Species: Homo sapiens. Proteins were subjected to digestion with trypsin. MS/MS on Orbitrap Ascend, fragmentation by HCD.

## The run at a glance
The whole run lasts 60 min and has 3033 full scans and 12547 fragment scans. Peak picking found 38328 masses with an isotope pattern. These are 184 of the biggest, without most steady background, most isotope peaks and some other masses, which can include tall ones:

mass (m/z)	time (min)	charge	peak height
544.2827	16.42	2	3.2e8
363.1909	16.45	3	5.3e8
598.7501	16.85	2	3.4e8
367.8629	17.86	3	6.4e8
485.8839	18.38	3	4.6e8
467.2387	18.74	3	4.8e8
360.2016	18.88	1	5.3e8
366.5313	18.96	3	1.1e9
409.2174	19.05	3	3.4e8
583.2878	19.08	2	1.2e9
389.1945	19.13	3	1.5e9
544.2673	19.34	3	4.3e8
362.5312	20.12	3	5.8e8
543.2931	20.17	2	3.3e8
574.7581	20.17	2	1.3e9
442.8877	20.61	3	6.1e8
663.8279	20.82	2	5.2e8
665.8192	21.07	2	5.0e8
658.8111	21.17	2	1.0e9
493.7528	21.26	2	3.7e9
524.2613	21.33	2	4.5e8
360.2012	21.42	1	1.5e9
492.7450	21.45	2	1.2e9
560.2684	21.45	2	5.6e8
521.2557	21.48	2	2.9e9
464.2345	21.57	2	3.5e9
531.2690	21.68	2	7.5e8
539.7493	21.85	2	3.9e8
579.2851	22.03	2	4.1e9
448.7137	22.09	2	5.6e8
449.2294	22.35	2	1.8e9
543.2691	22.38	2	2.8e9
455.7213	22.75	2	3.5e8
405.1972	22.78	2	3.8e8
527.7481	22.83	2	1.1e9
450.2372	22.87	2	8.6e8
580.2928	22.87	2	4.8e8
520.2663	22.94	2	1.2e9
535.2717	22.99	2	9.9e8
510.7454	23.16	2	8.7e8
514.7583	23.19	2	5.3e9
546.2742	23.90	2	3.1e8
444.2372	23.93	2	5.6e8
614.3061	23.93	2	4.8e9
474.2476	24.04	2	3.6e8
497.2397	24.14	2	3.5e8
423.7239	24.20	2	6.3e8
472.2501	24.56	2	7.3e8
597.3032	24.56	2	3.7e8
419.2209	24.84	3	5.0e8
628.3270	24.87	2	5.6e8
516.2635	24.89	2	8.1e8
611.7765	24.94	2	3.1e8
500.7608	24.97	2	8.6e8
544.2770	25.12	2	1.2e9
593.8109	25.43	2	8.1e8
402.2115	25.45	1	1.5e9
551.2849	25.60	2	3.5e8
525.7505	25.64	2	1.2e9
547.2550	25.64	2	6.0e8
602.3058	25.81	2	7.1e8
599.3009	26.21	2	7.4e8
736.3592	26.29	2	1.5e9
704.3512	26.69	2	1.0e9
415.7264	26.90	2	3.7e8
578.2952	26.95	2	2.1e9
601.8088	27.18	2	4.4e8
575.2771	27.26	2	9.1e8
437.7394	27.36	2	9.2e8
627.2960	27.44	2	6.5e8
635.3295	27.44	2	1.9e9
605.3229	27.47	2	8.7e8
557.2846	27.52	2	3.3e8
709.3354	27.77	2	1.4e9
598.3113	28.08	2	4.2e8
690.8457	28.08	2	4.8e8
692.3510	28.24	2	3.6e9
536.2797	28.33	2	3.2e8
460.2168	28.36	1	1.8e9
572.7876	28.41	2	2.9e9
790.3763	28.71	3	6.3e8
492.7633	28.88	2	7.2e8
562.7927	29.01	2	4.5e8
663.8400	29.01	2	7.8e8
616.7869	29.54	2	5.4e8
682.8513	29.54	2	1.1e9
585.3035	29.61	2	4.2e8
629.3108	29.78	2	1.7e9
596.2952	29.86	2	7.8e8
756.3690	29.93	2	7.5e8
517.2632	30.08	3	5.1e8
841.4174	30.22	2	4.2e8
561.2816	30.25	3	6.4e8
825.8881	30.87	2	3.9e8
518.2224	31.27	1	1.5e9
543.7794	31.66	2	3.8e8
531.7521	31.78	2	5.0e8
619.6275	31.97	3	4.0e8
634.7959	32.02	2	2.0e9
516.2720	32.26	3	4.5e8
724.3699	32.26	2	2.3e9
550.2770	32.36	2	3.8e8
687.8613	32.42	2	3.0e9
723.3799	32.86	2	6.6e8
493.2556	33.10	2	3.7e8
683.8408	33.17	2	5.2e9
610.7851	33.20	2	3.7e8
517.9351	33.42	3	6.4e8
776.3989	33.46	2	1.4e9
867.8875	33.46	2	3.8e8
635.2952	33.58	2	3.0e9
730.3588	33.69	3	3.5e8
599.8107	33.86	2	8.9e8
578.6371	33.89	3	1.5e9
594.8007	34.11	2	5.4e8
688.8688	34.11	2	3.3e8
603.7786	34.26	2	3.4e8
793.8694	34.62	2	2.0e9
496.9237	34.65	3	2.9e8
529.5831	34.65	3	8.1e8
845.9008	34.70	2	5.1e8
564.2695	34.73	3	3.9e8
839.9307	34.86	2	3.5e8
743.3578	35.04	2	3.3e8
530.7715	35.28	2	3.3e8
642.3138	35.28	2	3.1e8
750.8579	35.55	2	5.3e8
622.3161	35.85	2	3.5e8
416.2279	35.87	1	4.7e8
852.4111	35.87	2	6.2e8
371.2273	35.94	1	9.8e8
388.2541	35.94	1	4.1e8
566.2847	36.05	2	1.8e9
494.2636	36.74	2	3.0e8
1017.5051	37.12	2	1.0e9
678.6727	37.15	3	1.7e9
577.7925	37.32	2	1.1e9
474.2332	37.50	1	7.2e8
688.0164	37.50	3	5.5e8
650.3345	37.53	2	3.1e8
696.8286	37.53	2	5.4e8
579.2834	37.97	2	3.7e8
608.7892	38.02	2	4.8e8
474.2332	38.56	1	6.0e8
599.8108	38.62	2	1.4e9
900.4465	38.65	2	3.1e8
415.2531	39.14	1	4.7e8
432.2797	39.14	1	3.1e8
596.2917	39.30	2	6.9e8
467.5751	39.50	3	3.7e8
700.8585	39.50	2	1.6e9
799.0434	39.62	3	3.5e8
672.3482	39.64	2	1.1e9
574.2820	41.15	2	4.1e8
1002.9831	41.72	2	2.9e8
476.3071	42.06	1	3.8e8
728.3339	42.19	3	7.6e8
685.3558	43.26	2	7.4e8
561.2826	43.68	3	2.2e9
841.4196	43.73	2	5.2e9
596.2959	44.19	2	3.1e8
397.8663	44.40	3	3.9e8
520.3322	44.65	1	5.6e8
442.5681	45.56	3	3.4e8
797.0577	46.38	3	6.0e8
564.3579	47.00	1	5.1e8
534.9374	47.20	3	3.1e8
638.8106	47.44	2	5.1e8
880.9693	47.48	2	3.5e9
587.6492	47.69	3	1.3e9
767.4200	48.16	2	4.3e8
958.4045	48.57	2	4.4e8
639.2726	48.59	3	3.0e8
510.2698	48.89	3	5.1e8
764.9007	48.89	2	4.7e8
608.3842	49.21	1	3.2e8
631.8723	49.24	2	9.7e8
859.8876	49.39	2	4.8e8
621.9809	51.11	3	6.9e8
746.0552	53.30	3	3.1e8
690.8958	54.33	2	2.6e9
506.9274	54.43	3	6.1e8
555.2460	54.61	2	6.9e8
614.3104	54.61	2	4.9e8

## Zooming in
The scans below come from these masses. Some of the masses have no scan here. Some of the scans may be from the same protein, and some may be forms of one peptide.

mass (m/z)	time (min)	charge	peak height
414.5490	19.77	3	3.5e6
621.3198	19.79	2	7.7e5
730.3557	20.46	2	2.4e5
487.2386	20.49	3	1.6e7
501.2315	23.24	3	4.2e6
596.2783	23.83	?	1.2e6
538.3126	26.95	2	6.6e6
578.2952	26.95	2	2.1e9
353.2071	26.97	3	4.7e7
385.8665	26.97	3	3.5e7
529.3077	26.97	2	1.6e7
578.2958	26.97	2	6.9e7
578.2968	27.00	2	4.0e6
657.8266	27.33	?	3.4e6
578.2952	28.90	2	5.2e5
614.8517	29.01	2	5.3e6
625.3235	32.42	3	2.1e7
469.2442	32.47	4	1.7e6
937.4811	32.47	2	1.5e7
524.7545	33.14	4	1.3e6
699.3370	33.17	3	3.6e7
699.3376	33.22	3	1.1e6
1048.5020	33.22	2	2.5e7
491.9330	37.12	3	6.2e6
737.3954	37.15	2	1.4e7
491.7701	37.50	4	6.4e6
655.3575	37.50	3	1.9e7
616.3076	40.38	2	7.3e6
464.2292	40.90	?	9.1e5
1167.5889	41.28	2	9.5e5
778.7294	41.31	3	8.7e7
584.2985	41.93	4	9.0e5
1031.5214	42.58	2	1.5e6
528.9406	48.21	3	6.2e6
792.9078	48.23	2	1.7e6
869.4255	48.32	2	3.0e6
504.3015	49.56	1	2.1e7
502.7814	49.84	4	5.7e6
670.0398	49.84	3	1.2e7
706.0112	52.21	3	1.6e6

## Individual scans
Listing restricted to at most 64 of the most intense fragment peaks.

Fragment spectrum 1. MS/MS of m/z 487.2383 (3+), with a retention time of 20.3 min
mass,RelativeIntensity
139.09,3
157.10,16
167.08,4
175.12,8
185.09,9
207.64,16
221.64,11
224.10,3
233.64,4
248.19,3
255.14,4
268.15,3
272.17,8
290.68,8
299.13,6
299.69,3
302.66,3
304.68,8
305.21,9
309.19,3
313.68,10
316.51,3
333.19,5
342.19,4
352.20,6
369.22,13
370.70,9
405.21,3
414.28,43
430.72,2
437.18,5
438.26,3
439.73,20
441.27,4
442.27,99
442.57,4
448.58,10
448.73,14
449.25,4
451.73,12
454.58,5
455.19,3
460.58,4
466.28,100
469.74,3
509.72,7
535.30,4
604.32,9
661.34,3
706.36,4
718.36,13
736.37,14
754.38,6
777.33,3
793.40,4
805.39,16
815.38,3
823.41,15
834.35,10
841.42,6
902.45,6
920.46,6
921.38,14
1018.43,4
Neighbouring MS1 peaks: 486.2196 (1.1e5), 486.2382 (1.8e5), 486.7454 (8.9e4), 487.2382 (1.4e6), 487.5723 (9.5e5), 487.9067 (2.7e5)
Peaks accounted for: y1 at 175.12 | y2 at 272.17 | y3 at 369.22 | y4 at 466.28 | y4 2+ at 233.64 | y7 at 777.33 | y8 at 834.35 | y9 at 921.38 | y10 at 1018.43 | y10 2+ at 509.72 | b1 at 442.27 | b1 2+ at 221.64 | b3 2+ at 313.68 | b4 2+ at 342.19 | b5 2+ at 370.70 | y2-NH3 at 255.14 | y3-NH3 at 352.20 | y4-NH3 at 449.25 | y5-H3PO4 at 535.30 | y5-H3PO4 2+ at 268.15 | y8-H3PO4 at 736.37 | y9-H3PO4 at 823.41 | y10-H3PO4 at 920.46 | b3-H2O 2+ at 304.68 | b4-H2O 2+ at 333.19 | b6-H2O 2+ at 405.21 | b7-H3PO4 2+ at 448.73 | a1 at 414.28 | prec-H3PO4 3+ at 454.58 | int PS-CO at 157.10 | int PS-H2O at 167.08 | int PS at 185.09 | int PSGG at 299.13 | intact tag at 305.21
Leading candidate: (+304.21)-HPSGGSS(+79.97)PPPR (prob. 85%); alternatively (+304.21)-HPSGGS(+79.97)SPPPR (prob. 10%)
Same sequence; the site is what is uncertain.
Protein: Pleckstrin homology domain-containing family A member 7 (PLEKHA7, Q6IQ23)

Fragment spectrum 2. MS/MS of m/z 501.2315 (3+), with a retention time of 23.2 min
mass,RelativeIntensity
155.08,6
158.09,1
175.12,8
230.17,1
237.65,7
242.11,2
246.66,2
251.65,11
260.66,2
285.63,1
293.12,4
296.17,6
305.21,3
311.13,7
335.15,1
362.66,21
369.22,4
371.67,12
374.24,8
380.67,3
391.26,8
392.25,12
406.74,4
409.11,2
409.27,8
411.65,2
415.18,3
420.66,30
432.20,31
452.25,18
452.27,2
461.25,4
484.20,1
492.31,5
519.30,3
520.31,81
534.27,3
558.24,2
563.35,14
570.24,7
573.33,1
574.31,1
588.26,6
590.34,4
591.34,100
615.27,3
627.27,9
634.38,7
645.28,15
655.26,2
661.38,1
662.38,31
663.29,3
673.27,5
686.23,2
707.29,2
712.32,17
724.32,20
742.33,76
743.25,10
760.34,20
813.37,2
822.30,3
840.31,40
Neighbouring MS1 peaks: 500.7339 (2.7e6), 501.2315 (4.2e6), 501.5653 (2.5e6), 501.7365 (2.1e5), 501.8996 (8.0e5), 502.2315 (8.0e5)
Peaks accounted for: y1 at 175.12 | y2 at 335.15 | y3 at 432.20 | y5 at 686.23 | y6 at 743.25 | y7 at 840.31 | y7 2+ at 420.66 | b1 at 392.25 | b2 at 520.31 | b3 at 591.34 | b4 at 662.38 | y1-NH3 at 158.09 | y3-NH3 at 415.18 | y5-H3PO4 at 588.26 | y6-H3PO4 at 645.28 | y7-H3PO4 at 742.33 | y7-H2O at 822.30 | y7-H3PO4 2+ at 371.67 | y7-H2O 2+ at 411.65 | y8-H3PO4 at 813.37 | b3-H2O at 573.33 | b3-NH3 at 574.31 | a2 at 492.31 | a3 at 563.35 | a4 at 634.38 | int PG at 155.08 | int PGS at 242.11 | int PGSS(+79.97) at 409.11 | intact tag at 305.21
Leading candidate: (+304.21)-SQAAPGSS(+79.97)PC(+57.02)R (prob. 95%)
Protein: Actin filament-associated protein 1 (AFAP1, Q8N556)

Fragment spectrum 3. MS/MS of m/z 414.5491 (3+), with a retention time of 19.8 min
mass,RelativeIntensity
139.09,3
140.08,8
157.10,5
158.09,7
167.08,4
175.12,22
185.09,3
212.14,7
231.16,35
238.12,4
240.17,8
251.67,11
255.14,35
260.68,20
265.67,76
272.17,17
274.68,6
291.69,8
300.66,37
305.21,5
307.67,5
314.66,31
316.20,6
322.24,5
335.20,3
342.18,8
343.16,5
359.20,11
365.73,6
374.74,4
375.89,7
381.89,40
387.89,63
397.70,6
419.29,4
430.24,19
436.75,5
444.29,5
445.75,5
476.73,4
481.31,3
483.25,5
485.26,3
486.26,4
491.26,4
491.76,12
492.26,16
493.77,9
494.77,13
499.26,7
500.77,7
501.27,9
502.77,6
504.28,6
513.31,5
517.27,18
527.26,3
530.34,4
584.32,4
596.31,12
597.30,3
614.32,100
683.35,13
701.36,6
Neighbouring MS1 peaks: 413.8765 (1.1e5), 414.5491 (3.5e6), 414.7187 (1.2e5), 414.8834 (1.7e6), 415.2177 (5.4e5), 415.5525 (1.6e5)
Peaks accounted for: y1 at 175.12 | y2 at 272.17 | y3 at 359.20 | y4 at 430.24 | y5 at 517.27 | y6 at 614.32 | y6 2+ at 307.67 | b1 2+ at 231.16 | b2 2+ at 314.66 | y1-NH3 at 158.09 | y2-NH3 at 255.14 | y3-NH3 at 342.18 | y5-H2O at 499.26 | y6-H2O at 596.31 | y6-NH3 at 597.30 | y7-H3PO4 at 683.35 | b2-H3PO4 at 530.34 | b2-H3PO4 2+ at 265.67 | b4-H2O 2+ at 397.70 | b6-H3PO4 2+ at 436.75 | b6-H2O 2+ at 476.73 | prec-H3PO4 3+ at 381.89 | int PS-CO at 157.10 | int PS-H2O at 167.08 | int PS at 185.09 | int PSAS at 343.16 | intact tag at 305.21
Leading candidate: (+304.21)-RS(+79.97)PSASPR (prob. 99%)
Protein: Tau-tubulin kinase 2 (TTBK2, Q6IQ55)

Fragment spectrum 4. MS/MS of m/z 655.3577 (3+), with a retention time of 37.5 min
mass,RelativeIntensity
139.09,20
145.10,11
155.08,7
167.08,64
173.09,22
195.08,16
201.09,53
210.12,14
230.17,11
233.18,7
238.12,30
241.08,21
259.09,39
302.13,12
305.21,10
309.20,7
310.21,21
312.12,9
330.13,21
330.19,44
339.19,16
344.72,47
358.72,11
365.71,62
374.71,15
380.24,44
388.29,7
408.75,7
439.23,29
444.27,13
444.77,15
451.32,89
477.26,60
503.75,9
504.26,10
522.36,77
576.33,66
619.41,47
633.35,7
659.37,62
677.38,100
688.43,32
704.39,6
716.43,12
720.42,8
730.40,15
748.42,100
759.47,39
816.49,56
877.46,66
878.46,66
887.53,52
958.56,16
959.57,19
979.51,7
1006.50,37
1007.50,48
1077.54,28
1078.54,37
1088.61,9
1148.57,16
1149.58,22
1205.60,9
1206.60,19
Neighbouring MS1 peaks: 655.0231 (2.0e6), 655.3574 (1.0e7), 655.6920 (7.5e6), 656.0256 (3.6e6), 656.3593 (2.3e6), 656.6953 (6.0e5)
Peaks accounted for: y1 at 451.32 | y2 at 522.36 | y3 at 619.41 | y3 2+ at 310.21 | y4 at 688.43 | y4 2+ at 344.72 | y5 at 759.47 | y5 2+ at 380.24 | y6 at 816.49 | y6 2+ at 408.75 | y7 at 887.53 | y7 2+ at 444.27 | y8 at 958.56 | b2 at 477.26 | b3 at 576.33 | b4 at 677.38 | b5 at 748.42 | b6 at 877.46 | b7 at 1006.50 | b8 at 1077.54 | b9 at 1148.57 | b10 at 1205.60 | b4-H2O at 659.37 | b5-H2O at 730.40 | a5 at 720.42 | int S(-18.01)P-CO at 139.09 | int TA-CO at 145.10 | int TA-H2O at 155.08 | int S(-18.01)P at 167.08 | int TA at 173.09 | int AE at 201.09 | int AS(-18.01)P at 238.12 | int EE-H2O at 241.08 | int EE at 259.09 | int TAE at 302.13 | int AEE-H2O at 312.12 | int AEE at 330.13 | intact tag at 305.21 | y7 2+ isotope at 444.77 | b6 isotope at 878.46 | y8 isotope at 959.57 | b8 isotope at 1078.54 | b9 isotope at 1149.58
Leading candidate: (+304.21)-GDVTAEEAAGAS(-18.01)PAK(+304.21) (prob. 90%)
Protein: MARCKS-related protein (MARCKSL1, P49006)

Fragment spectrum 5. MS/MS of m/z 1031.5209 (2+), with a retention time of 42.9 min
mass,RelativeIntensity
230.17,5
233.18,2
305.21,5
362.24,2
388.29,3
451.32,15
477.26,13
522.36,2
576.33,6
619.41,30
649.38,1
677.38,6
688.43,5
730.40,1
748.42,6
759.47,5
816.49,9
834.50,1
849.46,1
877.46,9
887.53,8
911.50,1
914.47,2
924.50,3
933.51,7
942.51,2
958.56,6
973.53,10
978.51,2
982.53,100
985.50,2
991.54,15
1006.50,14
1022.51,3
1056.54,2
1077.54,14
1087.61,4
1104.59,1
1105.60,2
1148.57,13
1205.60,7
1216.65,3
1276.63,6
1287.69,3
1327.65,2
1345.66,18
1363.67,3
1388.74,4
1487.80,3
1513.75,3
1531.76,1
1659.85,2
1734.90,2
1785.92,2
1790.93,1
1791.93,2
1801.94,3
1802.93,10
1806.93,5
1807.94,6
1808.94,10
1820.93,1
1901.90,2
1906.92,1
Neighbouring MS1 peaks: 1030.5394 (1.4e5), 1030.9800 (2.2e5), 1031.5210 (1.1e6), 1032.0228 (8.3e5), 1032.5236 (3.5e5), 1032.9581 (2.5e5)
Against scan 4, the neutral mass is about 97.98 Da heavier. Recurring here: scan 4's b6, b7, b8, b9, b10, y1, y2 and y3. Moved by the same mass: that scan's y6 to 914.47, y7 to 985.50, y8 to 1056.54.
Peaks accounted for: y1 at 451.32 | y2 at 522.36 | y3 at 619.41 | y6 at 914.47 | y7 at 985.50 | y8 at 1056.54 | b1 at 362.24 | b2 at 477.26 | b3 at 576.33 | b4 at 677.38 | b5 at 748.42 | b6 at 877.46 | b7 at 1006.50 | b8 at 1077.54 | b9 at 1148.57 | b10 at 1205.60 | b11 at 1276.63 | y4-H3PO4 at 688.43 | y5-H3PO4 at 759.47 | y6-H3PO4 at 816.49 | y7-H3PO4 at 887.53 | y8-H3PO4 at 958.56 | y9-H3PO4 at 1087.61 | y10-H3PO4 at 1216.65 | y11-H3PO4 at 1287.69 | y12-H3PO4 at 1388.74 | y13-H3PO4 at 1487.80 | b5-H2O at 730.40 | b12-H3PO4 at 1345.66 | b14-H3PO4 at 1513.75 | a4 at 649.38 | a6 at 849.46 | a7 at 978.51 | prec-H3PO4 2+ at 982.53 | prec-H2O 2+ at 1022.51 | intact tag at 305.21
Leading candidate: (+304.21)-GDVTAEEAAGAS(+79.97)PAK(+304.21) (prob. 99%)
Protein: MARCKS-related protein (MARCKSL1, P49006)

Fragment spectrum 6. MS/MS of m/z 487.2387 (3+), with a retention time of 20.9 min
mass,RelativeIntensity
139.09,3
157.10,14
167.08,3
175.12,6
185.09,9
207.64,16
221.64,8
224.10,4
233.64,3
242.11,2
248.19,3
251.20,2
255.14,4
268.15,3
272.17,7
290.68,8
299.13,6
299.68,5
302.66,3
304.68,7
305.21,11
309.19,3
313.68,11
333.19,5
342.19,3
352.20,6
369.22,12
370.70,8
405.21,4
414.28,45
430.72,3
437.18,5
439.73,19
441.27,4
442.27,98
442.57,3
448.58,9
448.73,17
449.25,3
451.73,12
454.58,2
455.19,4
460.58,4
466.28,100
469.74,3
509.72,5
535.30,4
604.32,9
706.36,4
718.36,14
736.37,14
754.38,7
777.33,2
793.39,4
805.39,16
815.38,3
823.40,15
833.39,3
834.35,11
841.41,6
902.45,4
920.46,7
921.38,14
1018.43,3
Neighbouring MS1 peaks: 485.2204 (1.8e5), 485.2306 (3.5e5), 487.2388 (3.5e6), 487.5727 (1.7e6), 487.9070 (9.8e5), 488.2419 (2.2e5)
The same precursor as scan 1. Shared peaks include scan 1's y3, y4, y4 2+, y7, y8, y9, y10 and y10 2+.
Peaks accounted for: y1 at 175.12 | y2 at 272.17 | y3 at 369.22 | y4 at 466.28 | y4 2+ at 233.64 | y7 at 777.33 | y8 at 834.35 | y9 at 921.38 | y10 at 1018.43 | y10 2+ at 509.72 | b1 at 442.27 | b1 2+ at 221.64 | b3 2+ at 313.68 | b4 2+ at 342.19 | b5 2+ at 370.70 | y2-NH3 at 255.14 | y3-NH3 at 352.20 | y4-NH3 at 449.25 | y5-H3PO4 at 535.30 | y5-H3PO4 2+ at 268.15 | y8-H3PO4 at 736.37 | y9-H3PO4 at 823.40 | y10-H3PO4 at 920.46 | b3-H2O 2+ at 304.68 | b4-H2O 2+ at 333.19 | b6-H2O 2+ at 405.21 | b7-H3PO4 2+ at 448.73 | a1 at 414.28 | prec-H3PO4 3+ at 454.58 | int PS-CO at 157.10 | int PS-H2O at 167.08 | int PS at 185.09 | int PSG-H2O at 224.10 | int PSG at 242.11 | int PSGG at 299.13 | intact tag at 305.21
Leading candidate: (+304.21)-HPSGGSS(+79.97)PPPR (prob. 90%); alternatively (+304.21)-HPSGGS(+79.97)SPPPR (prob. 10%)
Same sequence; the site is what is uncertain.
Protein: Pleckstrin homology domain-containing family A member 7 (PLEKHA7, Q6IQ23)

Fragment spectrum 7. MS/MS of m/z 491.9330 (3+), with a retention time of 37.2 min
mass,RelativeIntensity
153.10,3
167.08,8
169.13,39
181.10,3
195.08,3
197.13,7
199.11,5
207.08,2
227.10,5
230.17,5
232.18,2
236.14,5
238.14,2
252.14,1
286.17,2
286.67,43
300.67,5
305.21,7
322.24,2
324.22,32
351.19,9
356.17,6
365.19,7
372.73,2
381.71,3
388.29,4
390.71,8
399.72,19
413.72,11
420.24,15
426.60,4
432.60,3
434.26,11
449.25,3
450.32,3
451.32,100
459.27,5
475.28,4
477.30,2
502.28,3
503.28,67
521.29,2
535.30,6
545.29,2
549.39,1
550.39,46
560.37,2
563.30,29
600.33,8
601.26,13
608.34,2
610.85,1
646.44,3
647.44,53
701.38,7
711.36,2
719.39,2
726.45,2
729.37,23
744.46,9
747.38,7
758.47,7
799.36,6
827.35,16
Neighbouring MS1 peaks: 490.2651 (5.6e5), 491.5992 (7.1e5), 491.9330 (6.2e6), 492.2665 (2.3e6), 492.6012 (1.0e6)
Peaks accounted for: y1 at 451.32 | y2 at 550.39 | y3 at 647.44 | y3 2+ at 324.22 | b1 at 420.24 | b2 at 601.26 | b4 at 827.35 | y4-H2O at 758.47 | b2-H3PO4 at 503.28 | b3-H3PO4 at 600.33 | b4-H3PO4 at 729.37 | a4 at 799.36 | prec-H3PO4 3+ at 459.27 | int PV-CO at 169.13 | int PV at 197.13 | int PE-CO at 199.11 | int PE at 227.10 | intact tag at 305.21
Leading candidate: (+304.21)-DT(+79.97)PEPVK(+304.21) (prob. 99%)
Protein: YLP motif-containing protein 1 (YLPM1, P49750)

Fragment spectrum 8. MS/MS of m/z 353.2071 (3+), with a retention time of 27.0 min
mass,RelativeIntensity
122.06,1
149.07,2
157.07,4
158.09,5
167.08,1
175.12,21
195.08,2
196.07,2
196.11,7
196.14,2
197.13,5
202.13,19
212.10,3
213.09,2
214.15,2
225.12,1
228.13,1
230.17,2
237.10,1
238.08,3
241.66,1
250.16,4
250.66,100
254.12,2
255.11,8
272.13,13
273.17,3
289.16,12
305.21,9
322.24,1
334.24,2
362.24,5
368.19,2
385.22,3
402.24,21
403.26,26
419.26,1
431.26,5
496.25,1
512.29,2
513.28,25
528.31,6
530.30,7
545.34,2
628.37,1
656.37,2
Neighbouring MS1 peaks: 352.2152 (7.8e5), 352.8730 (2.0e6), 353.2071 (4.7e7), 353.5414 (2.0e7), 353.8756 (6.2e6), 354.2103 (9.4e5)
Peaks accounted for: y1 at 175.12 | y2 at 289.16 | y3 at 402.24 | y4 at 530.30 | b1 at 362.24 | b2 at 431.26 | b3 at 528.31 | b4 at 656.37 | y1-NH3 at 158.09 | y2-NH3 at 272.13 | y3-NH3 at 385.22 | y4-H2O at 512.29 | y4-NH3 at 513.28 | a1 at 334.24 | a2 at 403.26 | a4 at 628.37 | int S(-18.01)P-H2O at 149.07 | int S(-18.01)P at 167.08 | int IN at 228.13 | intact tag at 305.21
Leading candidate: (+304.21)-GS(-18.01)PQINR (prob. 90%)
Protein: Transmembrane and coiled-coil domains protein 1 (TMCC1, O94876)

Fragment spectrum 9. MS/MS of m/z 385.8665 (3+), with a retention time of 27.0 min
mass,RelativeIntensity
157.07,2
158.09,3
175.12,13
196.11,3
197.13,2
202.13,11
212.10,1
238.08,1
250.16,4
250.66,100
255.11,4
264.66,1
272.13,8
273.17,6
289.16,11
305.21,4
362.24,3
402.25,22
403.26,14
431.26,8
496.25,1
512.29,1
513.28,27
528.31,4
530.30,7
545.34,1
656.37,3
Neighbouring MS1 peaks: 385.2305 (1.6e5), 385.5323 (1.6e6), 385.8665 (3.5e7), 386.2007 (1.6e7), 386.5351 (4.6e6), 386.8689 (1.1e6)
Compared with scan 8, this peptide measures about 97.98 Da heavier. The peaks in common include that scan's b1, y1, y2, y3 and y4.
Peaks accounted for: y1 at 175.12 | y2 at 289.16 | y3 at 402.25 | y4 at 530.30 | b1 at 362.24 | y1-NH3 at 158.09 | y2-NH3 at 272.13 | y4-H2O at 512.29 | y4-NH3 at 513.28 | b2-H3PO4 at 431.26 | b3-H3PO4 at 528.31 | b4-H3PO4 at 656.37 | intact tag at 305.21
Leading candidate: (+304.21)-GS(+79.97)PQINR (prob. 99%)
Protein: Transmembrane and coiled-coil domains protein 1 (TMCC1, O94876)

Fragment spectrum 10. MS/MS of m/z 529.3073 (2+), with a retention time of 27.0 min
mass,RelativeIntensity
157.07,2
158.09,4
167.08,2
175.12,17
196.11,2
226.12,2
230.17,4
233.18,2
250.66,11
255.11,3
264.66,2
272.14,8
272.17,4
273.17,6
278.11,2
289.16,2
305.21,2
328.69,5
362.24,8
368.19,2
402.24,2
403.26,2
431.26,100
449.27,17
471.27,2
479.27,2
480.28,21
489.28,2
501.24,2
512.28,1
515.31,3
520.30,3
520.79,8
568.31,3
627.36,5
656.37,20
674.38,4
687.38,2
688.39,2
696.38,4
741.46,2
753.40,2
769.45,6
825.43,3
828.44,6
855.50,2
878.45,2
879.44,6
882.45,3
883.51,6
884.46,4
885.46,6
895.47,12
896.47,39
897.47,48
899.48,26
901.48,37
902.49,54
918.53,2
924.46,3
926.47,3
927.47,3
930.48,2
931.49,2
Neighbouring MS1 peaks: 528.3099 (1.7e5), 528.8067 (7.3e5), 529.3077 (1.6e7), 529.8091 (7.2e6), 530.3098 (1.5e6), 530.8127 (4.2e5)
Same neutral mass as scan 8, in a different charge state and at about the same time. Shared peaks include that scan's b1, b2, b4, y1, y2 and y3.
Peaks accounted for: y1 at 175.12 | y2 at 289.16 | y3 at 402.24 | y5 at 627.36 | y6 at 696.38 | b1 at 362.24 | b2 at 431.26 | b4 at 656.37 | b5 at 769.45 | y1-NH3 at 158.09 | y2-NH3 at 272.14 | a2 at 403.26 | a5 at 741.46 | prec-H2O 2+ at 520.30 | prec-NH3 2+ at 520.79 | intact tag at 305.21
Leading candidate: (+304.21)-GS(-18.01)PQINR (prob. 90%)
Protein: Transmembrane and coiled-coil domains protein 1 (TMCC1, O94876)

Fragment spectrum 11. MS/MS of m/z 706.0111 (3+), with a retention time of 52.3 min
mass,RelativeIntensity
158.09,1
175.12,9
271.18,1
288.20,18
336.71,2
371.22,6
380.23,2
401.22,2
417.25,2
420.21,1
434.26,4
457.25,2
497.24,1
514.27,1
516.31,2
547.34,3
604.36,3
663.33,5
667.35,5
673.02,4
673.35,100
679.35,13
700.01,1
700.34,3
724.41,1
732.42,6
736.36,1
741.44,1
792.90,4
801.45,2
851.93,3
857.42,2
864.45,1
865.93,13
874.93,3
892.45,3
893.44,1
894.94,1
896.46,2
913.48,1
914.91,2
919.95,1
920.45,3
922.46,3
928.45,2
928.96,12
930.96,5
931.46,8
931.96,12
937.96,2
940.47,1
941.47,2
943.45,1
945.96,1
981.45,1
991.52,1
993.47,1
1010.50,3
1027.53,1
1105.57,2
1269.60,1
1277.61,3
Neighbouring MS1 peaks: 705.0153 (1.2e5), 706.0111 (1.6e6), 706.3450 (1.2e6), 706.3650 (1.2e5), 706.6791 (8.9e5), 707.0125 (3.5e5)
Peaks accounted for: y1 at 175.12 | y2 at 288.20 | y3 at 417.25 | y4 at 516.31 | y5 2+ at 336.71 | y6 2+ at 420.21 | b1 at 434.26 | b2 at 547.34 | b3 at 604.36 | b4 at 732.42 | b5 at 892.45 | b6 at 991.52 | b7 at 1105.57 | b9 at 1277.61 | b13 2+ at 914.91 | y1-NH3 at 158.09 | y2-NH3 at 271.18 | y6-H3PO4 at 741.44 | y6-H3PO4 2+ at 371.22 | y8-H3PO4 at 913.48 | y8-H3PO4 2+ at 457.25 | y9-H3PO4 at 1027.53 | y9-H3PO4 2+ at 514.27 | y13-H3PO4 2+ at 736.36 | y14-H3PO4 2+ at 792.90 | b13-H3PO4 2+ at 865.93 | b14-H3PO4 2+ at 922.46 | a5 at 864.45 | prec-H3PO4 3+ at 673.35 | prec-H2O 3+ at 700.01 | prec-NH3 3+ at 700.34
Leading candidate: (+304.21)-ELGQC(+57.02)VNGDS(+79.97)RVELR (prob. 99%)
Protein: Pleckstrin homology domain-containing family A member 7 (PLEKHA7, Q6IQ23)

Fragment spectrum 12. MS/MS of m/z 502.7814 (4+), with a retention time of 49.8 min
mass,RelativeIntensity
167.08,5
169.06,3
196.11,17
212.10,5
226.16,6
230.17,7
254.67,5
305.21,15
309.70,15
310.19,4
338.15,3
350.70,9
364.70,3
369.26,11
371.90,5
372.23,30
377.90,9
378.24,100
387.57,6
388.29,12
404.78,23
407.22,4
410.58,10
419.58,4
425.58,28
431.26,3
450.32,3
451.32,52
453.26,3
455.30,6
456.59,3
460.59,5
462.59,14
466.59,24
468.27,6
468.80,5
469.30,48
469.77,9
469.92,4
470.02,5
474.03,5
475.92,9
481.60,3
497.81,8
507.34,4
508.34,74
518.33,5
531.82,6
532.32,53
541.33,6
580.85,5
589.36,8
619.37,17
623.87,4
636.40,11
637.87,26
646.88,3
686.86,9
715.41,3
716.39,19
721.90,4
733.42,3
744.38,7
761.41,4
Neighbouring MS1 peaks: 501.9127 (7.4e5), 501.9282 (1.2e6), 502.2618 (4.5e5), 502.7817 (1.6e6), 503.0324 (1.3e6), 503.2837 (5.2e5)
Peaks accounted for: y1 at 451.32 | y1 2+ at 226.16 | y2 at 508.34 | y2 2+ at 254.67 | y3 at 636.40 | b1 2+ at 369.26 | b2 2+ at 404.78 | b3 2+ at 469.30 | b4 2+ at 497.81 | b7 2+ at 686.86 | y3-NH3 at 619.37 | y3-NH3 2+ at 310.19 | y4-NH3 at 733.42 | b5-H3PO4 2+ at 532.32 | b6-H3PO4 2+ at 580.85 | b7-H3PO4 2+ at 637.87 | int PN at 212.10 | intact tag at 305.21
Leading candidate: (+304.21)-K(+304.21)AEGS(+79.97)PNQGK(+304.21) (prob. 99%)
Protein: Ribosome-binding protein 1 (RRBP1, Q9P2E9)

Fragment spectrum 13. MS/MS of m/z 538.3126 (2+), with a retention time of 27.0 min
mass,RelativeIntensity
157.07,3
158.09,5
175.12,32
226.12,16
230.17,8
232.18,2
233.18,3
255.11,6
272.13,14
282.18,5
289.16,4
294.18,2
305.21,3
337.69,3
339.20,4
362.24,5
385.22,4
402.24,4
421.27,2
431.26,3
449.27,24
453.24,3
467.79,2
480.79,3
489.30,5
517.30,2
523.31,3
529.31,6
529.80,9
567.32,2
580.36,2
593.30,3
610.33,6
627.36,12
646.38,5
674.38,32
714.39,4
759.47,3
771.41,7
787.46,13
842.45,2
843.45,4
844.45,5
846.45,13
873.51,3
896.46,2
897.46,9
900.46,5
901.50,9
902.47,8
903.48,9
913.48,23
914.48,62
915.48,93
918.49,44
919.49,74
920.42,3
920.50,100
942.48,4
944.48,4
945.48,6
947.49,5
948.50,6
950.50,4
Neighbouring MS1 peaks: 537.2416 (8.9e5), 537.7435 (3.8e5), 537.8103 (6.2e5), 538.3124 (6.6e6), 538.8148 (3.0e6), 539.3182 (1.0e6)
Compared with scan 10, the neutral mass is about 18.01 Da heavier. The peaks in common include scan 10's b1, y1, y2, y3 and y5. Moved by the same mass: that scan's b2 to 449.27, b4 to 674.38, b5 to 787.46, y6 to 714.39.
Peaks accounted for: y1 at 175.12 | y2 at 289.16 | y3 at 402.24 | y5 at 627.36 | y6 at 714.39 | b1 at 362.24 | b2 at 449.27 | b4 at 674.38 | b5 at 787.46 | b6 at 901.50 | y1-NH3 at 158.09 | y2-NH3 at 272.13 | y3-NH3 at 385.22 | y5-NH3 at 610.33 | b2-H2O at 431.26 | a2 at 421.27 | a4 at 646.38 | a5 at 759.47 | a6 at 873.51 | prec-H2O 2+ at 529.31 | prec-NH3 2+ at 529.80 | int PQI at 339.20 | int PQIN at 453.24 | intact tag at 305.21
Leading candidate: (+304.21)-GSPQINR (prob. 99%)
Protein: Transmembrane and coiled-coil domains protein 1 (TMCC1, O94876)

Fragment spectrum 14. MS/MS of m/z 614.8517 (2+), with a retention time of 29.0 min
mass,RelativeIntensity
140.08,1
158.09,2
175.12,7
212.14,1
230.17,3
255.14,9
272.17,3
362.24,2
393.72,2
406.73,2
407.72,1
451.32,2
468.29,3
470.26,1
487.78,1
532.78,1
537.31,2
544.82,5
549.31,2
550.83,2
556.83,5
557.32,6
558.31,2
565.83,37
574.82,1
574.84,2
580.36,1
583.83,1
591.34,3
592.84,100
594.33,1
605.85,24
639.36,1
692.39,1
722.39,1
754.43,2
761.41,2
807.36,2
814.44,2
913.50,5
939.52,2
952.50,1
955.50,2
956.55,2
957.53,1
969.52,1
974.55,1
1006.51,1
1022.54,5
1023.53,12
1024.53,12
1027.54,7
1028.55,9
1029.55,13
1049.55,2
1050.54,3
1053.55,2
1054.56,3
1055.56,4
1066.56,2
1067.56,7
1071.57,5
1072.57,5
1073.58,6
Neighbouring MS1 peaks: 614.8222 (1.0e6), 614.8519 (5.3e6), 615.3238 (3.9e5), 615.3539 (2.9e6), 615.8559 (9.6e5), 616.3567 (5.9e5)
Peaks accounted for: y1 at 175.12 | y2 at 272.17 | y4 at 468.29 | y5 at 537.31 | b1 at 362.24 | b3 at 591.34 | b4 at 692.39 | b5 at 761.41 | b7 at 957.53 | y1-NH3 at 158.09 | y2-NH3 at 255.14 | b7-H2O at 939.52 | prec-H2O 2+ at 605.85
Leading candidate: (+304.21)-GTQTS(-18.01)PVPR (prob. 75%); alternatively another sequence or form (prob. 25%)
Protein: Zinc finger protein 423 (ZNF423, Q2M1K9), if the peptide is right

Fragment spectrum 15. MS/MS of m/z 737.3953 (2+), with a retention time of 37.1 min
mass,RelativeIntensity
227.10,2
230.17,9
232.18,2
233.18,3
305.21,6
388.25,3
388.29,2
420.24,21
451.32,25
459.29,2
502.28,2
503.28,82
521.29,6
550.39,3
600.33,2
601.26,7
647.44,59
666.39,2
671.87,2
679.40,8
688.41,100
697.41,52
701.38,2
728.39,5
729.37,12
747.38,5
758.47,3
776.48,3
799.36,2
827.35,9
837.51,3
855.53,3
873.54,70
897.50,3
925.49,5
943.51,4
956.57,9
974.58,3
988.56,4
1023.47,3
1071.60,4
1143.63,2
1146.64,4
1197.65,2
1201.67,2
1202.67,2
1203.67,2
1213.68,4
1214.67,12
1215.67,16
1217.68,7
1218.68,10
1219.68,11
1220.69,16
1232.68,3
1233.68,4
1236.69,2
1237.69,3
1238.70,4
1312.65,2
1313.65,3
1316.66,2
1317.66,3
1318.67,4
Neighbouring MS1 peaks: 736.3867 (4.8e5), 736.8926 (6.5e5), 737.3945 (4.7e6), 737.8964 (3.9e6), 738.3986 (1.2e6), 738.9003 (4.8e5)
The same neutral mass as scan 7, in a different charge state and at about the same time. Shared peaks include that scan's b1, b2, b4, y1, y2 and y3.
Peaks accounted for: y1 at 451.32 | y2 at 550.39 | y3 at 647.44 | y4 at 776.48 | y5 at 873.54 | b1 at 420.24 | b2 at 601.26 | b4 at 827.35 | b6 at 1023.47 | y4-H2O at 758.47 | y5-H2O at 855.53 | y6-H3PO4 at 956.57 | b2-H3PO4 at 503.28 | b3-H3PO4 at 600.33 | b4-H3PO4 at 729.37 | b6-H3PO4 at 925.49 | a4 at 799.36 | prec-H3PO4 2+ at 688.41 | prec-H2O 2+ at 728.39 | int PE at 227.10 | intact tag at 305.21
Leading candidate: (+304.21)-DT(+79.97)PEPVK(+304.21) (prob. 99%)
Protein: YLP motif-containing protein 1 (YLPM1, P49750)

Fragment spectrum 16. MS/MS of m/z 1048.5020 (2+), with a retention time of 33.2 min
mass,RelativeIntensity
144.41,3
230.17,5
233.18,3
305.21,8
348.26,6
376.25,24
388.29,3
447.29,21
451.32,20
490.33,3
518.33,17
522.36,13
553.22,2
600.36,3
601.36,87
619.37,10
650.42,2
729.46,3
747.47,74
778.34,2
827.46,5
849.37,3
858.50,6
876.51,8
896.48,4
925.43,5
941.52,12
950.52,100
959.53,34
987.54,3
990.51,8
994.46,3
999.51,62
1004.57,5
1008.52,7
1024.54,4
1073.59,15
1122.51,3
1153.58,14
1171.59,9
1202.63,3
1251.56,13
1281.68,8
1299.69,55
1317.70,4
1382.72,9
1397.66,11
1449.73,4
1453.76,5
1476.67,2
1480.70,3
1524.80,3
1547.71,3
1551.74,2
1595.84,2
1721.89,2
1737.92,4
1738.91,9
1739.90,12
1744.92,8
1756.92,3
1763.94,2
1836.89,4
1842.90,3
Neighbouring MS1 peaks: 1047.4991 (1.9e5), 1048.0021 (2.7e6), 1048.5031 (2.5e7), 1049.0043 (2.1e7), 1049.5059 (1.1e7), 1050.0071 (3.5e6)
Peaks accounted for: y1 at 451.32 | y2 at 522.36 | y3 at 650.42 | y4 at 747.47 | y5 at 876.51 | y6 at 1004.57 | y9 at 1397.66 | b1 at 376.25 | b2 at 447.29 | b3 at 518.33 | b6 at 925.43 | y4-H2O at 729.46 | y5-H2O at 858.50 | y6-NH3 at 987.54 | y7-H3PO4 at 1073.59 | y8-H3PO4 at 1202.63 | y9-H3PO4 at 1299.69 | y10-H3PO4 at 1480.70 | y11-H3PO4 at 1551.74 | b4-H3PO4 at 601.36 | b6-H3PO4 at 827.46 | b7-H3PO4 at 994.46 | b8-H3PO4 at 1122.51 | b9-H3PO4 at 1251.56 | b11-H3PO4 at 1476.67 | b12-H3PO4 at 1547.71 | a1 at 348.26 | a3 at 490.33 | prec-H3PO4 2+ at 999.51 | intact tag at 305.21
Leading candidate: (+304.21)-AAAT(+79.97)PES(+79.97)QEPQAK(+304.21) (prob. 99%)
Protein: MARCKS-related protein (MARCKSL1, P49006)

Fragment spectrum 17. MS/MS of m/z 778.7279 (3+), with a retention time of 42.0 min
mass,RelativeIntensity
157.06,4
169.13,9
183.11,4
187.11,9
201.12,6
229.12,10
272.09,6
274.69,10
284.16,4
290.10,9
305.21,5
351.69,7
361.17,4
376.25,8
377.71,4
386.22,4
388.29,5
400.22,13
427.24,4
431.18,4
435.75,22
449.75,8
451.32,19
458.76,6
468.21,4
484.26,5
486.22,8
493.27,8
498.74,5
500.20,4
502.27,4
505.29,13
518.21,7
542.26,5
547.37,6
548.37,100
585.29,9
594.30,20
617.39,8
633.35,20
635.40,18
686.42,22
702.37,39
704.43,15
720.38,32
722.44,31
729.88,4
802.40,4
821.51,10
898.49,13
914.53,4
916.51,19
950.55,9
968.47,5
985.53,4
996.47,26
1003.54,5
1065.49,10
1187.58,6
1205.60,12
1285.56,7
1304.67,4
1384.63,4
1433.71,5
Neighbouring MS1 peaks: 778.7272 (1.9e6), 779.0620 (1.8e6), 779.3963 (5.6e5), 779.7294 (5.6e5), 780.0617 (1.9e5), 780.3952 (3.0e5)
Peaks accounted for: y1 at 451.32 | y2 at 548.37 | y2 2+ at 274.69 | y3 at 635.40 | y4 at 722.44 | y5 at 821.51 | y6 at 950.55 | b1 at 376.25 | b2 at 505.29 | b3 at 633.35 | b6 at 996.47 | b9 at 1285.56 | b10 at 1384.63 | y3-H2O at 617.39 | y4-H2O at 704.43 | b4-H3PO4 at 702.37 | b6-H3PO4 at 898.49 | b7-H3PO4 at 985.53 | b7-H2O at 1065.49 | b9-H3PO4 at 1187.58 | a6 at 968.47 | int VS at 187.11 | int VE-CO at 201.12 | int VE at 229.12 | int SSD-H2O at 272.09 | int PVS at 284.16 | int SSD at 290.10 | int SDVE at 431.18 | int PVSSD at 486.22 | int PVSSDV at 585.29 | intact tag at 305.21
Leading candidate: (+304.21)-AEQS(+79.97)PVSSDVEVSSPK(+304.21) (prob. 99%)
Protein: Zinc finger protein 423 (ZNF423, Q2M1K9)

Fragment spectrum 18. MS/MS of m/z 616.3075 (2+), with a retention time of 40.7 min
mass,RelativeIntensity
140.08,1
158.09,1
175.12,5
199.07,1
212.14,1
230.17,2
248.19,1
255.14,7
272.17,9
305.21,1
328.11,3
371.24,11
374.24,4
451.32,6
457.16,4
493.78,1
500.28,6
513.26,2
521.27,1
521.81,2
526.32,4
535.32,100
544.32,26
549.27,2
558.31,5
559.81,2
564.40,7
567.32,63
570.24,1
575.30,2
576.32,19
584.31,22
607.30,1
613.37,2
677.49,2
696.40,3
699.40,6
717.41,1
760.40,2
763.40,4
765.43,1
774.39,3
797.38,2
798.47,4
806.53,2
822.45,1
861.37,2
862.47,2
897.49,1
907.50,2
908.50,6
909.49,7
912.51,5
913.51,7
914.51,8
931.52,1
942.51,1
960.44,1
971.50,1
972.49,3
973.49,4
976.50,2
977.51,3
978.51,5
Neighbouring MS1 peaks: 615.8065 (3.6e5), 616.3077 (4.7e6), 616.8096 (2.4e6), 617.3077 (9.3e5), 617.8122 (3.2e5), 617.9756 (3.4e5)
Peaks accounted for: y1 at 175.12 | y2 at 272.17 | y3 at 371.24 | y4 at 500.28 | y5 at 613.37 | y6 at 760.40 | b4 at 861.37 | b5 at 960.44 | y1-NH3 at 158.09 | y2-NH3 at 255.14 | y6-CH4SO at 696.40 | b2-H3PO4 at 521.27 | b4-H3PO4 at 763.40 | b4-CH4SO at 797.38 | b5-H3PO4 at 862.47 | prec-H3PO4 2+ at 567.32 | prec-CH4SO 2+ at 584.31 | prec-H2O 2+ at 607.30 | intact tag at 305.21
Leading candidate: (+304.21)-S(+79.97)M(+15.99)LEVPR (prob. 99%)
Protein: Pleckstrin homology domain-containing family A member 7 (PLEKHA7, Q6IQ23) (or a close relative)

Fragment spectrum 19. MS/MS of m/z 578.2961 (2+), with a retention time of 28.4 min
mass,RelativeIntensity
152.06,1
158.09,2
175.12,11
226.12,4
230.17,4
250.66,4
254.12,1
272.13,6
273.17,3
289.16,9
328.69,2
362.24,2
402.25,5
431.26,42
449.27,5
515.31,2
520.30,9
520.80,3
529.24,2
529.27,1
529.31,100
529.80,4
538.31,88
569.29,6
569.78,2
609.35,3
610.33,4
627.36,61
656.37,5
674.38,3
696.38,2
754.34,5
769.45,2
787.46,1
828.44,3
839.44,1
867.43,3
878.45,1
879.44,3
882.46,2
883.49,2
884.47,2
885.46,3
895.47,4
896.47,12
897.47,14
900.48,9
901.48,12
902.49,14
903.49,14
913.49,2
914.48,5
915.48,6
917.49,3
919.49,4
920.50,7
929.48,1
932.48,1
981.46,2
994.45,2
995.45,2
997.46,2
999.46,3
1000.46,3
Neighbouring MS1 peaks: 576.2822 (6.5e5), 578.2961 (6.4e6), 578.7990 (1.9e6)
Same neutral mass as scan 9, at another charge. The peaks in common include that scan's b1, y1, y2 and y3.
Peaks accounted for: y1 at 175.12 | y2 at 289.16 | y3 at 402.25 | y5 at 627.36 | b1 at 362.24 | b2 at 529.24 | b4 at 754.34 | b5 at 867.43 | b6 at 981.46 | y1-NH3 at 158.09 | y2-NH3 at 272.13 | y5-NH3 at 610.33 | y6-H3PO4 at 696.38 | b2-H3PO4 at 431.26 | b4-H3PO4 at 656.37 | b5-H3PO4 at 769.45 | b6-H3PO4 at 883.49 | a5 at 839.44 | prec-H3PO4 2+ at 529.31 | prec-H2O 2+ at 569.29 | prec-NH3 2+ at 569.78 | int PQ at 226.12
Leading candidate: (+304.21)-GS(+79.97)PQINR (prob. 99%)
Protein: Transmembrane and coiled-coil domains protein 1 (TMCC1, O94876)

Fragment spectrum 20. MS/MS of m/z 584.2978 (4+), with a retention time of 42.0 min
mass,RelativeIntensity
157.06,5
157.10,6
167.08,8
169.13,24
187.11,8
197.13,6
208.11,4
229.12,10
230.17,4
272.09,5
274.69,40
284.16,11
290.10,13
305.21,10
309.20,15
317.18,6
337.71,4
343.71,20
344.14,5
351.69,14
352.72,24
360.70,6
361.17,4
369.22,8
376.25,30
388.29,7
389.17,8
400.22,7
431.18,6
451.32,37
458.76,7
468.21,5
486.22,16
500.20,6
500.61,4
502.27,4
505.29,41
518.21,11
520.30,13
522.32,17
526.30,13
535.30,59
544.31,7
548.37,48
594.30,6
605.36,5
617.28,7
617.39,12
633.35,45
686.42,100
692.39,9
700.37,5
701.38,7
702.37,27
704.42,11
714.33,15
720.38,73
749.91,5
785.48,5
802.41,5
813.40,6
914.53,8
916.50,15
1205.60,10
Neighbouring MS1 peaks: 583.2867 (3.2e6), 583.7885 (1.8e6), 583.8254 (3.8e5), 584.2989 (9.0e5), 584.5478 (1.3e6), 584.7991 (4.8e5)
The same neutral mass as scan 17, in a different charge state and at about the same time. A modification may sit on another residue here, which would move the fragments between the two sites. Recurring here: that scan's b1, b2, b3, y1, y2 and y2 2+.
Peaks accounted for: y1 at 451.32 | y2 at 548.37 | y2 2+ at 274.69 | y4 at 802.41 | b1 at 376.25 | b2 at 505.29 | b3 at 633.35 | b4 at 720.38 | b6 at 916.50 | b9 at 1205.60 | y3-H3PO4 at 617.39 | y3-H3PO4 2+ at 309.20 | y4-H3PO4 at 704.42 | y4-H3PO4 2+ at 352.72 | b4-H2O at 702.37 | a3 at 605.36 | a4 at 692.39 | int PV-CO at 169.13 | int VS at 187.11 | int PV at 197.13 | int VE at 229.12 | int SSD-H2O at 272.09 | int SPV at 284.16 | int SSD at 290.10 | int DVE at 344.14 | int VSSD at 389.17 | int SDVE at 431.18 | int PVSSD at 486.22 | intact tag at 305.21
Leading candidate: (+304.21)-AEQSPVSSDVEVSS(+79.97)PK(+304.21) (prob. 99%)
Protein: Zinc finger protein 423 (ZNF423, Q2M1K9)

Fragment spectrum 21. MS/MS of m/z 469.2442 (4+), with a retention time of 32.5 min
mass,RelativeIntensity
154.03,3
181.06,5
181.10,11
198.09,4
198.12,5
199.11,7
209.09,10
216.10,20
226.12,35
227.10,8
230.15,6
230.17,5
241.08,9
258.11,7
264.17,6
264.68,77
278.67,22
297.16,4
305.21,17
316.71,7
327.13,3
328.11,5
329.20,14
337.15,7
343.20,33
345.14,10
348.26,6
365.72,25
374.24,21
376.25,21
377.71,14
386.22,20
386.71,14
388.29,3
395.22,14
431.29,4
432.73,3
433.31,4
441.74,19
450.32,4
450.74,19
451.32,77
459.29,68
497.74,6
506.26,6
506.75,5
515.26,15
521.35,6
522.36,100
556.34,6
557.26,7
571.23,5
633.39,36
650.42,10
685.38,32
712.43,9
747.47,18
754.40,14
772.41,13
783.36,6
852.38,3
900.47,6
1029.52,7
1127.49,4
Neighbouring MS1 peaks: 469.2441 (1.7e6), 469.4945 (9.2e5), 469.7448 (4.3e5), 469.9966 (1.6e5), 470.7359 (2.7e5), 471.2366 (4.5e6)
Compared with scan 16, the neutral mass is about 222.04 Da lighter. Shared peaks include scan 16's b1, y1, y2, y3 and y4.
Peaks accounted for: y1 at 451.32 | y2 at 522.36 | y3 at 650.42 | y4 at 747.47 | y4 2+ at 374.24 | b1 at 376.25 | b2 at 557.26 | b4 at 783.36 | b7 at 1127.49 | y1-H2O at 433.31 | y3-NH3 at 633.39 | y4-NH3 2+ at 365.72 | b2-H3PO4 at 459.29 | b3-H3PO4 at 556.34 | b4-H3PO4 at 685.38 | b5-H3PO4 at 772.41 | b5-H2O at 852.38 | b6-H3PO4 at 900.47 | b7-H3PO4 at 1029.52 | a1 at 348.26 | int SQ-H2O at 198.09 | int PQ-CO at 198.12 | int PE-CO at 199.11 | int PE-H2O at 209.09 | int SQ at 216.10 | int PQ at 226.12 | int PE at 227.10 | int QE at 258.11 | int PQA at 297.16 | int ESQ-H2O at 327.13 | int ESQ at 345.14 | int PESQE at 571.23 | intact tag at 305.21
Leading candidate: (+304.21)-AT(+79.97)PESQEPQAK(+304.21) (prob. 99%)
Protein: MARCKS-related protein (MARCKSL1, P49006)

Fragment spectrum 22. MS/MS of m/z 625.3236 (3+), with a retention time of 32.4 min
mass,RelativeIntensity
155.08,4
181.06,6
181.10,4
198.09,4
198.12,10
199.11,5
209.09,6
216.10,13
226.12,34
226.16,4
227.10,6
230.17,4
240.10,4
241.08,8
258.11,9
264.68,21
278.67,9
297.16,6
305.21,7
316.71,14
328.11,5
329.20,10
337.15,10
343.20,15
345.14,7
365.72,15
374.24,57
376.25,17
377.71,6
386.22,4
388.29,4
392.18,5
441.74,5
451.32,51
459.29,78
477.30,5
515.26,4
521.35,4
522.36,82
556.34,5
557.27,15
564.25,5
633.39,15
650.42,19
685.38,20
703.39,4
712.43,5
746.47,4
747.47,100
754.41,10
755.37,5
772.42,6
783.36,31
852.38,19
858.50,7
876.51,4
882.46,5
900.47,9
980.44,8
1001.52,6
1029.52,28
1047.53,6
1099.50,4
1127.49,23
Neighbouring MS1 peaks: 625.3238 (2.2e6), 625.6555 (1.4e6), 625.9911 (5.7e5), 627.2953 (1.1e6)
The same neutral mass as scan 21, at another charge and at about the same time. The peaks in common include that scan's b2, b4, b7, y1, y2, y3, y4 and y4 2+.
Peaks accounted for: y1 at 451.32 | y1 2+ at 226.16 | y2 at 522.36 | y3 at 650.42 | y4 at 747.47 | y4 2+ at 374.24 | y5 at 876.51 | b1 at 376.25 | b2 at 557.27 | b4 at 783.36 | b7 at 1127.49 | y3-NH3 at 633.39 | y4-NH3 2+ at 365.72 | y5-H2O at 858.50 | b2-H3PO4 at 459.29 | b3-H3PO4 at 556.34 | b4-H3PO4 at 685.38 | b5-H3PO4 at 772.42 | b5-H2O at 852.38 | b6-H3PO4 at 900.47 | b6-H2O at 980.44 | b7-H3PO4 at 1029.52 | a4 at 755.37 | a7 at 1099.50 | int SQ-H2O at 198.09 | int PQ-CO at 198.12 | int PE-CO at 199.11 | int PE-H2O at 209.09 | int SQ at 216.10 | int PQ at 226.12 | int PE at 227.10 | int QE-H2O at 240.10 | int QE at 258.11 | int PQA at 297.16 | int ESQ at 345.14 | intact tag at 305.21
Leading candidate: (+304.21)-AT(+79.97)PESQEPQAK(+304.21) (prob. 99%)
Protein: MARCKS-related protein (MARCKSL1, P49006)

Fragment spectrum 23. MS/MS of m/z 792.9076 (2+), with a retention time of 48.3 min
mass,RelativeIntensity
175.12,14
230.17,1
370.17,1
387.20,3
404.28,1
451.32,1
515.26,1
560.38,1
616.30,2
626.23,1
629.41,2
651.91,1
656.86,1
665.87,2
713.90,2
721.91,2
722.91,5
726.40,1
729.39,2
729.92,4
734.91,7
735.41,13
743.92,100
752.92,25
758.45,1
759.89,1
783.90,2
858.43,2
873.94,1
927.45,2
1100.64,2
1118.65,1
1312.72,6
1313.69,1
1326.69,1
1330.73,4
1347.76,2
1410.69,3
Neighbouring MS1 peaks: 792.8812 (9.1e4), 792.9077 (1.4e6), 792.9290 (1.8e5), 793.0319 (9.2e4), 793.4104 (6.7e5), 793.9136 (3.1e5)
Peaks accounted for: y1 at 175.12 | y3 at 387.20 | y4 at 515.26 | y5 at 616.30 | y6 at 729.39 | y7 at 858.43 | b1 at 404.28 | b2 at 560.38 | b9 at 1410.69 | y3-NH3 at 370.17 | y8-H3PO4 at 927.45 | b3-H3PO4 at 629.41 | b4-H3PO4 at 758.45 | b7-H3PO4 at 1100.64 | b9-H3PO4 at 1312.72 | b9-H3PO4 2+ at 656.86 | prec-H3PO4 2+ at 743.92 | prec-H2O 2+ at 783.90
Leading candidate: (+304.21)-VRS(+79.97)EITQPDR (prob. 99%)
Protein: Tau-tubulin kinase 2 (TTBK2, Q6IQ55)

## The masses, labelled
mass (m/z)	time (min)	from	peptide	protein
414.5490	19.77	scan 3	(+304.21)-RS(+79.97)PSASPR	TTBK2
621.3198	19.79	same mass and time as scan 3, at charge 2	(+304.21)-RS(+79.97)PSASPR	TTBK2
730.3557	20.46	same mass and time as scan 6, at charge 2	(+304.21)-HPSGGSS(+79.97)PPPR (site uncertain)	PLEKHA7
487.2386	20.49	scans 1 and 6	(+304.21)-HPSGGSS(+79.97)PPPR (site uncertain)	PLEKHA7
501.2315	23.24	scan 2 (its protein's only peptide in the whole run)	(+304.21)-SQAAPGSS(+79.97)PC(+57.02)R	AFAP1 (rests on one peptide)
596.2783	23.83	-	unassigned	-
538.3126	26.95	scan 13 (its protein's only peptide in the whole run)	(+304.21)-GSPQINR	TMCC1 (rests on one peptide)
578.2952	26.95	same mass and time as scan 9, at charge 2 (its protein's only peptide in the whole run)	(+304.21)-GS(+79.97)PQINR	TMCC1 (rests on one peptide)
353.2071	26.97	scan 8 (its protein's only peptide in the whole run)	(+304.21)-GS(-18.01)PQINR	TMCC1 (rests on one peptide)
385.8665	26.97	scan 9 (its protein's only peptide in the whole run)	(+304.21)-GS(+79.97)PQINR	TMCC1 (rests on one peptide)
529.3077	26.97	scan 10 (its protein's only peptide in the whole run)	(+304.21)-GS(-18.01)PQINR	TMCC1 (rests on one peptide)
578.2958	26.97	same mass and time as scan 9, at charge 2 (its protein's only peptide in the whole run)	(+304.21)-GS(+79.97)PQINR	TMCC1 (rests on one peptide)
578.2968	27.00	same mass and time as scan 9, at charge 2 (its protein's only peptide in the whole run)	(+304.21)-GS(+79.97)PQINR	TMCC1 (rests on one peptide)
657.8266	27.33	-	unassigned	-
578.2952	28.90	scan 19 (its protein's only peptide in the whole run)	(+304.21)-GS(+79.97)PQINR	TMCC1 (rests on one peptide)
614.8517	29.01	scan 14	(+304.21)-GTQTS(-18.01)PVPR (uncertain)	ZNF423, if the peptide is right
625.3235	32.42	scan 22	(+304.21)-AT(+79.97)PESQEPQAK(+304.21)	MARCKSL1
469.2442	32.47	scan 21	(+304.21)-AT(+79.97)PESQEPQAK(+304.21)	MARCKSL1
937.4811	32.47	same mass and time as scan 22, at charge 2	(+304.21)-AT(+79.97)PESQEPQAK(+304.21)	MARCKSL1
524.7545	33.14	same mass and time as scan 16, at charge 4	(+304.21)-AAAT(+79.97)PES(+79.97)QEPQAK(+304.21)	MARCKSL1
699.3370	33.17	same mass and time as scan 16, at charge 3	(+304.21)-AAAT(+79.97)PES(+79.97)QEPQAK(+304.21)	MARCKSL1
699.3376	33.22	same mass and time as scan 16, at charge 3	(+304.21)-AAAT(+79.97)PES(+79.97)QEPQAK(+304.21)	MARCKSL1
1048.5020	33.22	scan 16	(+304.21)-AAAT(+79.97)PES(+79.97)QEPQAK(+304.21)	MARCKSL1
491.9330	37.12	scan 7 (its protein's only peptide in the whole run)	(+304.21)-DT(+79.97)PEPVK(+304.21)	YLPM1 (rests on one peptide)
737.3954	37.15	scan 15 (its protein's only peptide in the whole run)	(+304.21)-DT(+79.97)PEPVK(+304.21)	YLPM1 (rests on one peptide)
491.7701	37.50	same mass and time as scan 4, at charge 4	(+304.21)-GDVTAEEAAGAS(-18.01)PAK(+304.21)	MARCKSL1
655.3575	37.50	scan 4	(+304.21)-GDVTAEEAAGAS(-18.01)PAK(+304.21)	MARCKSL1
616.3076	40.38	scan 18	(+304.21)-S(+79.97)M(+15.99)LEVPR	PLEKHA7 (or a close relative)
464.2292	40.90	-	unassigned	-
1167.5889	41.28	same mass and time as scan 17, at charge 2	(+304.21)-AEQS(+79.97)PVSSDVEVSSPK(+304.21)	ZNF423
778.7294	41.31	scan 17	(+304.21)-AEQS(+79.97)PVSSDVEVSSPK(+304.21)	ZNF423
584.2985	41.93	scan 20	(+304.21)-AEQSPVSSDVEVSS(+79.97)PK(+304.21)	ZNF423
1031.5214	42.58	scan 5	(+304.21)-GDVTAEEAAGAS(+79.97)PAK(+304.21)	MARCKSL1
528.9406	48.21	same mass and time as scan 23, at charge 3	(+304.21)-VRS(+79.97)EITQPDR	TTBK2
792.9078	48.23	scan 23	(+304.21)-VRS(+79.97)EITQPDR	TTBK2
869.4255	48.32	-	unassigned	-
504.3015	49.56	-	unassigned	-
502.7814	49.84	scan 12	(+304.21)-K(+304.21)AEGS(+79.97)PNQGK(+304.21)	RRBP1
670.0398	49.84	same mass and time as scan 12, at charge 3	(+304.21)-K(+304.21)AEGS(+79.97)PNQGK(+304.21)	RRBP1
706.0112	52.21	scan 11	(+304.21)-ELGQC(+57.02)VNGDS(+79.97)RVELR	PLEKHA7

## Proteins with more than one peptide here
- Scans 1, 6, 11 and 18: 3 peptides of Pleckstrin homology domain-containing family A member 7 (PLEKHA7, Q6IQ23). These scans cover residues 479-489, 556-562 and 968-982 of its 1121 residues. 1 of the peptides could also come from a close relative.
- Scans 3 and 23: 2 peptides of Tau-tubulin kinase 2 (TTBK2, Q6IQ55). These scans cover residues 426-435 and 1149-1156 of its 1244 residues.
- Scans 4, 5, 16, 21 and 22: 3 peptides of MARCKS-related protein (MARCKSL1, P49006). These scans cover residues 11-25 and 145-157 of its 195 residues.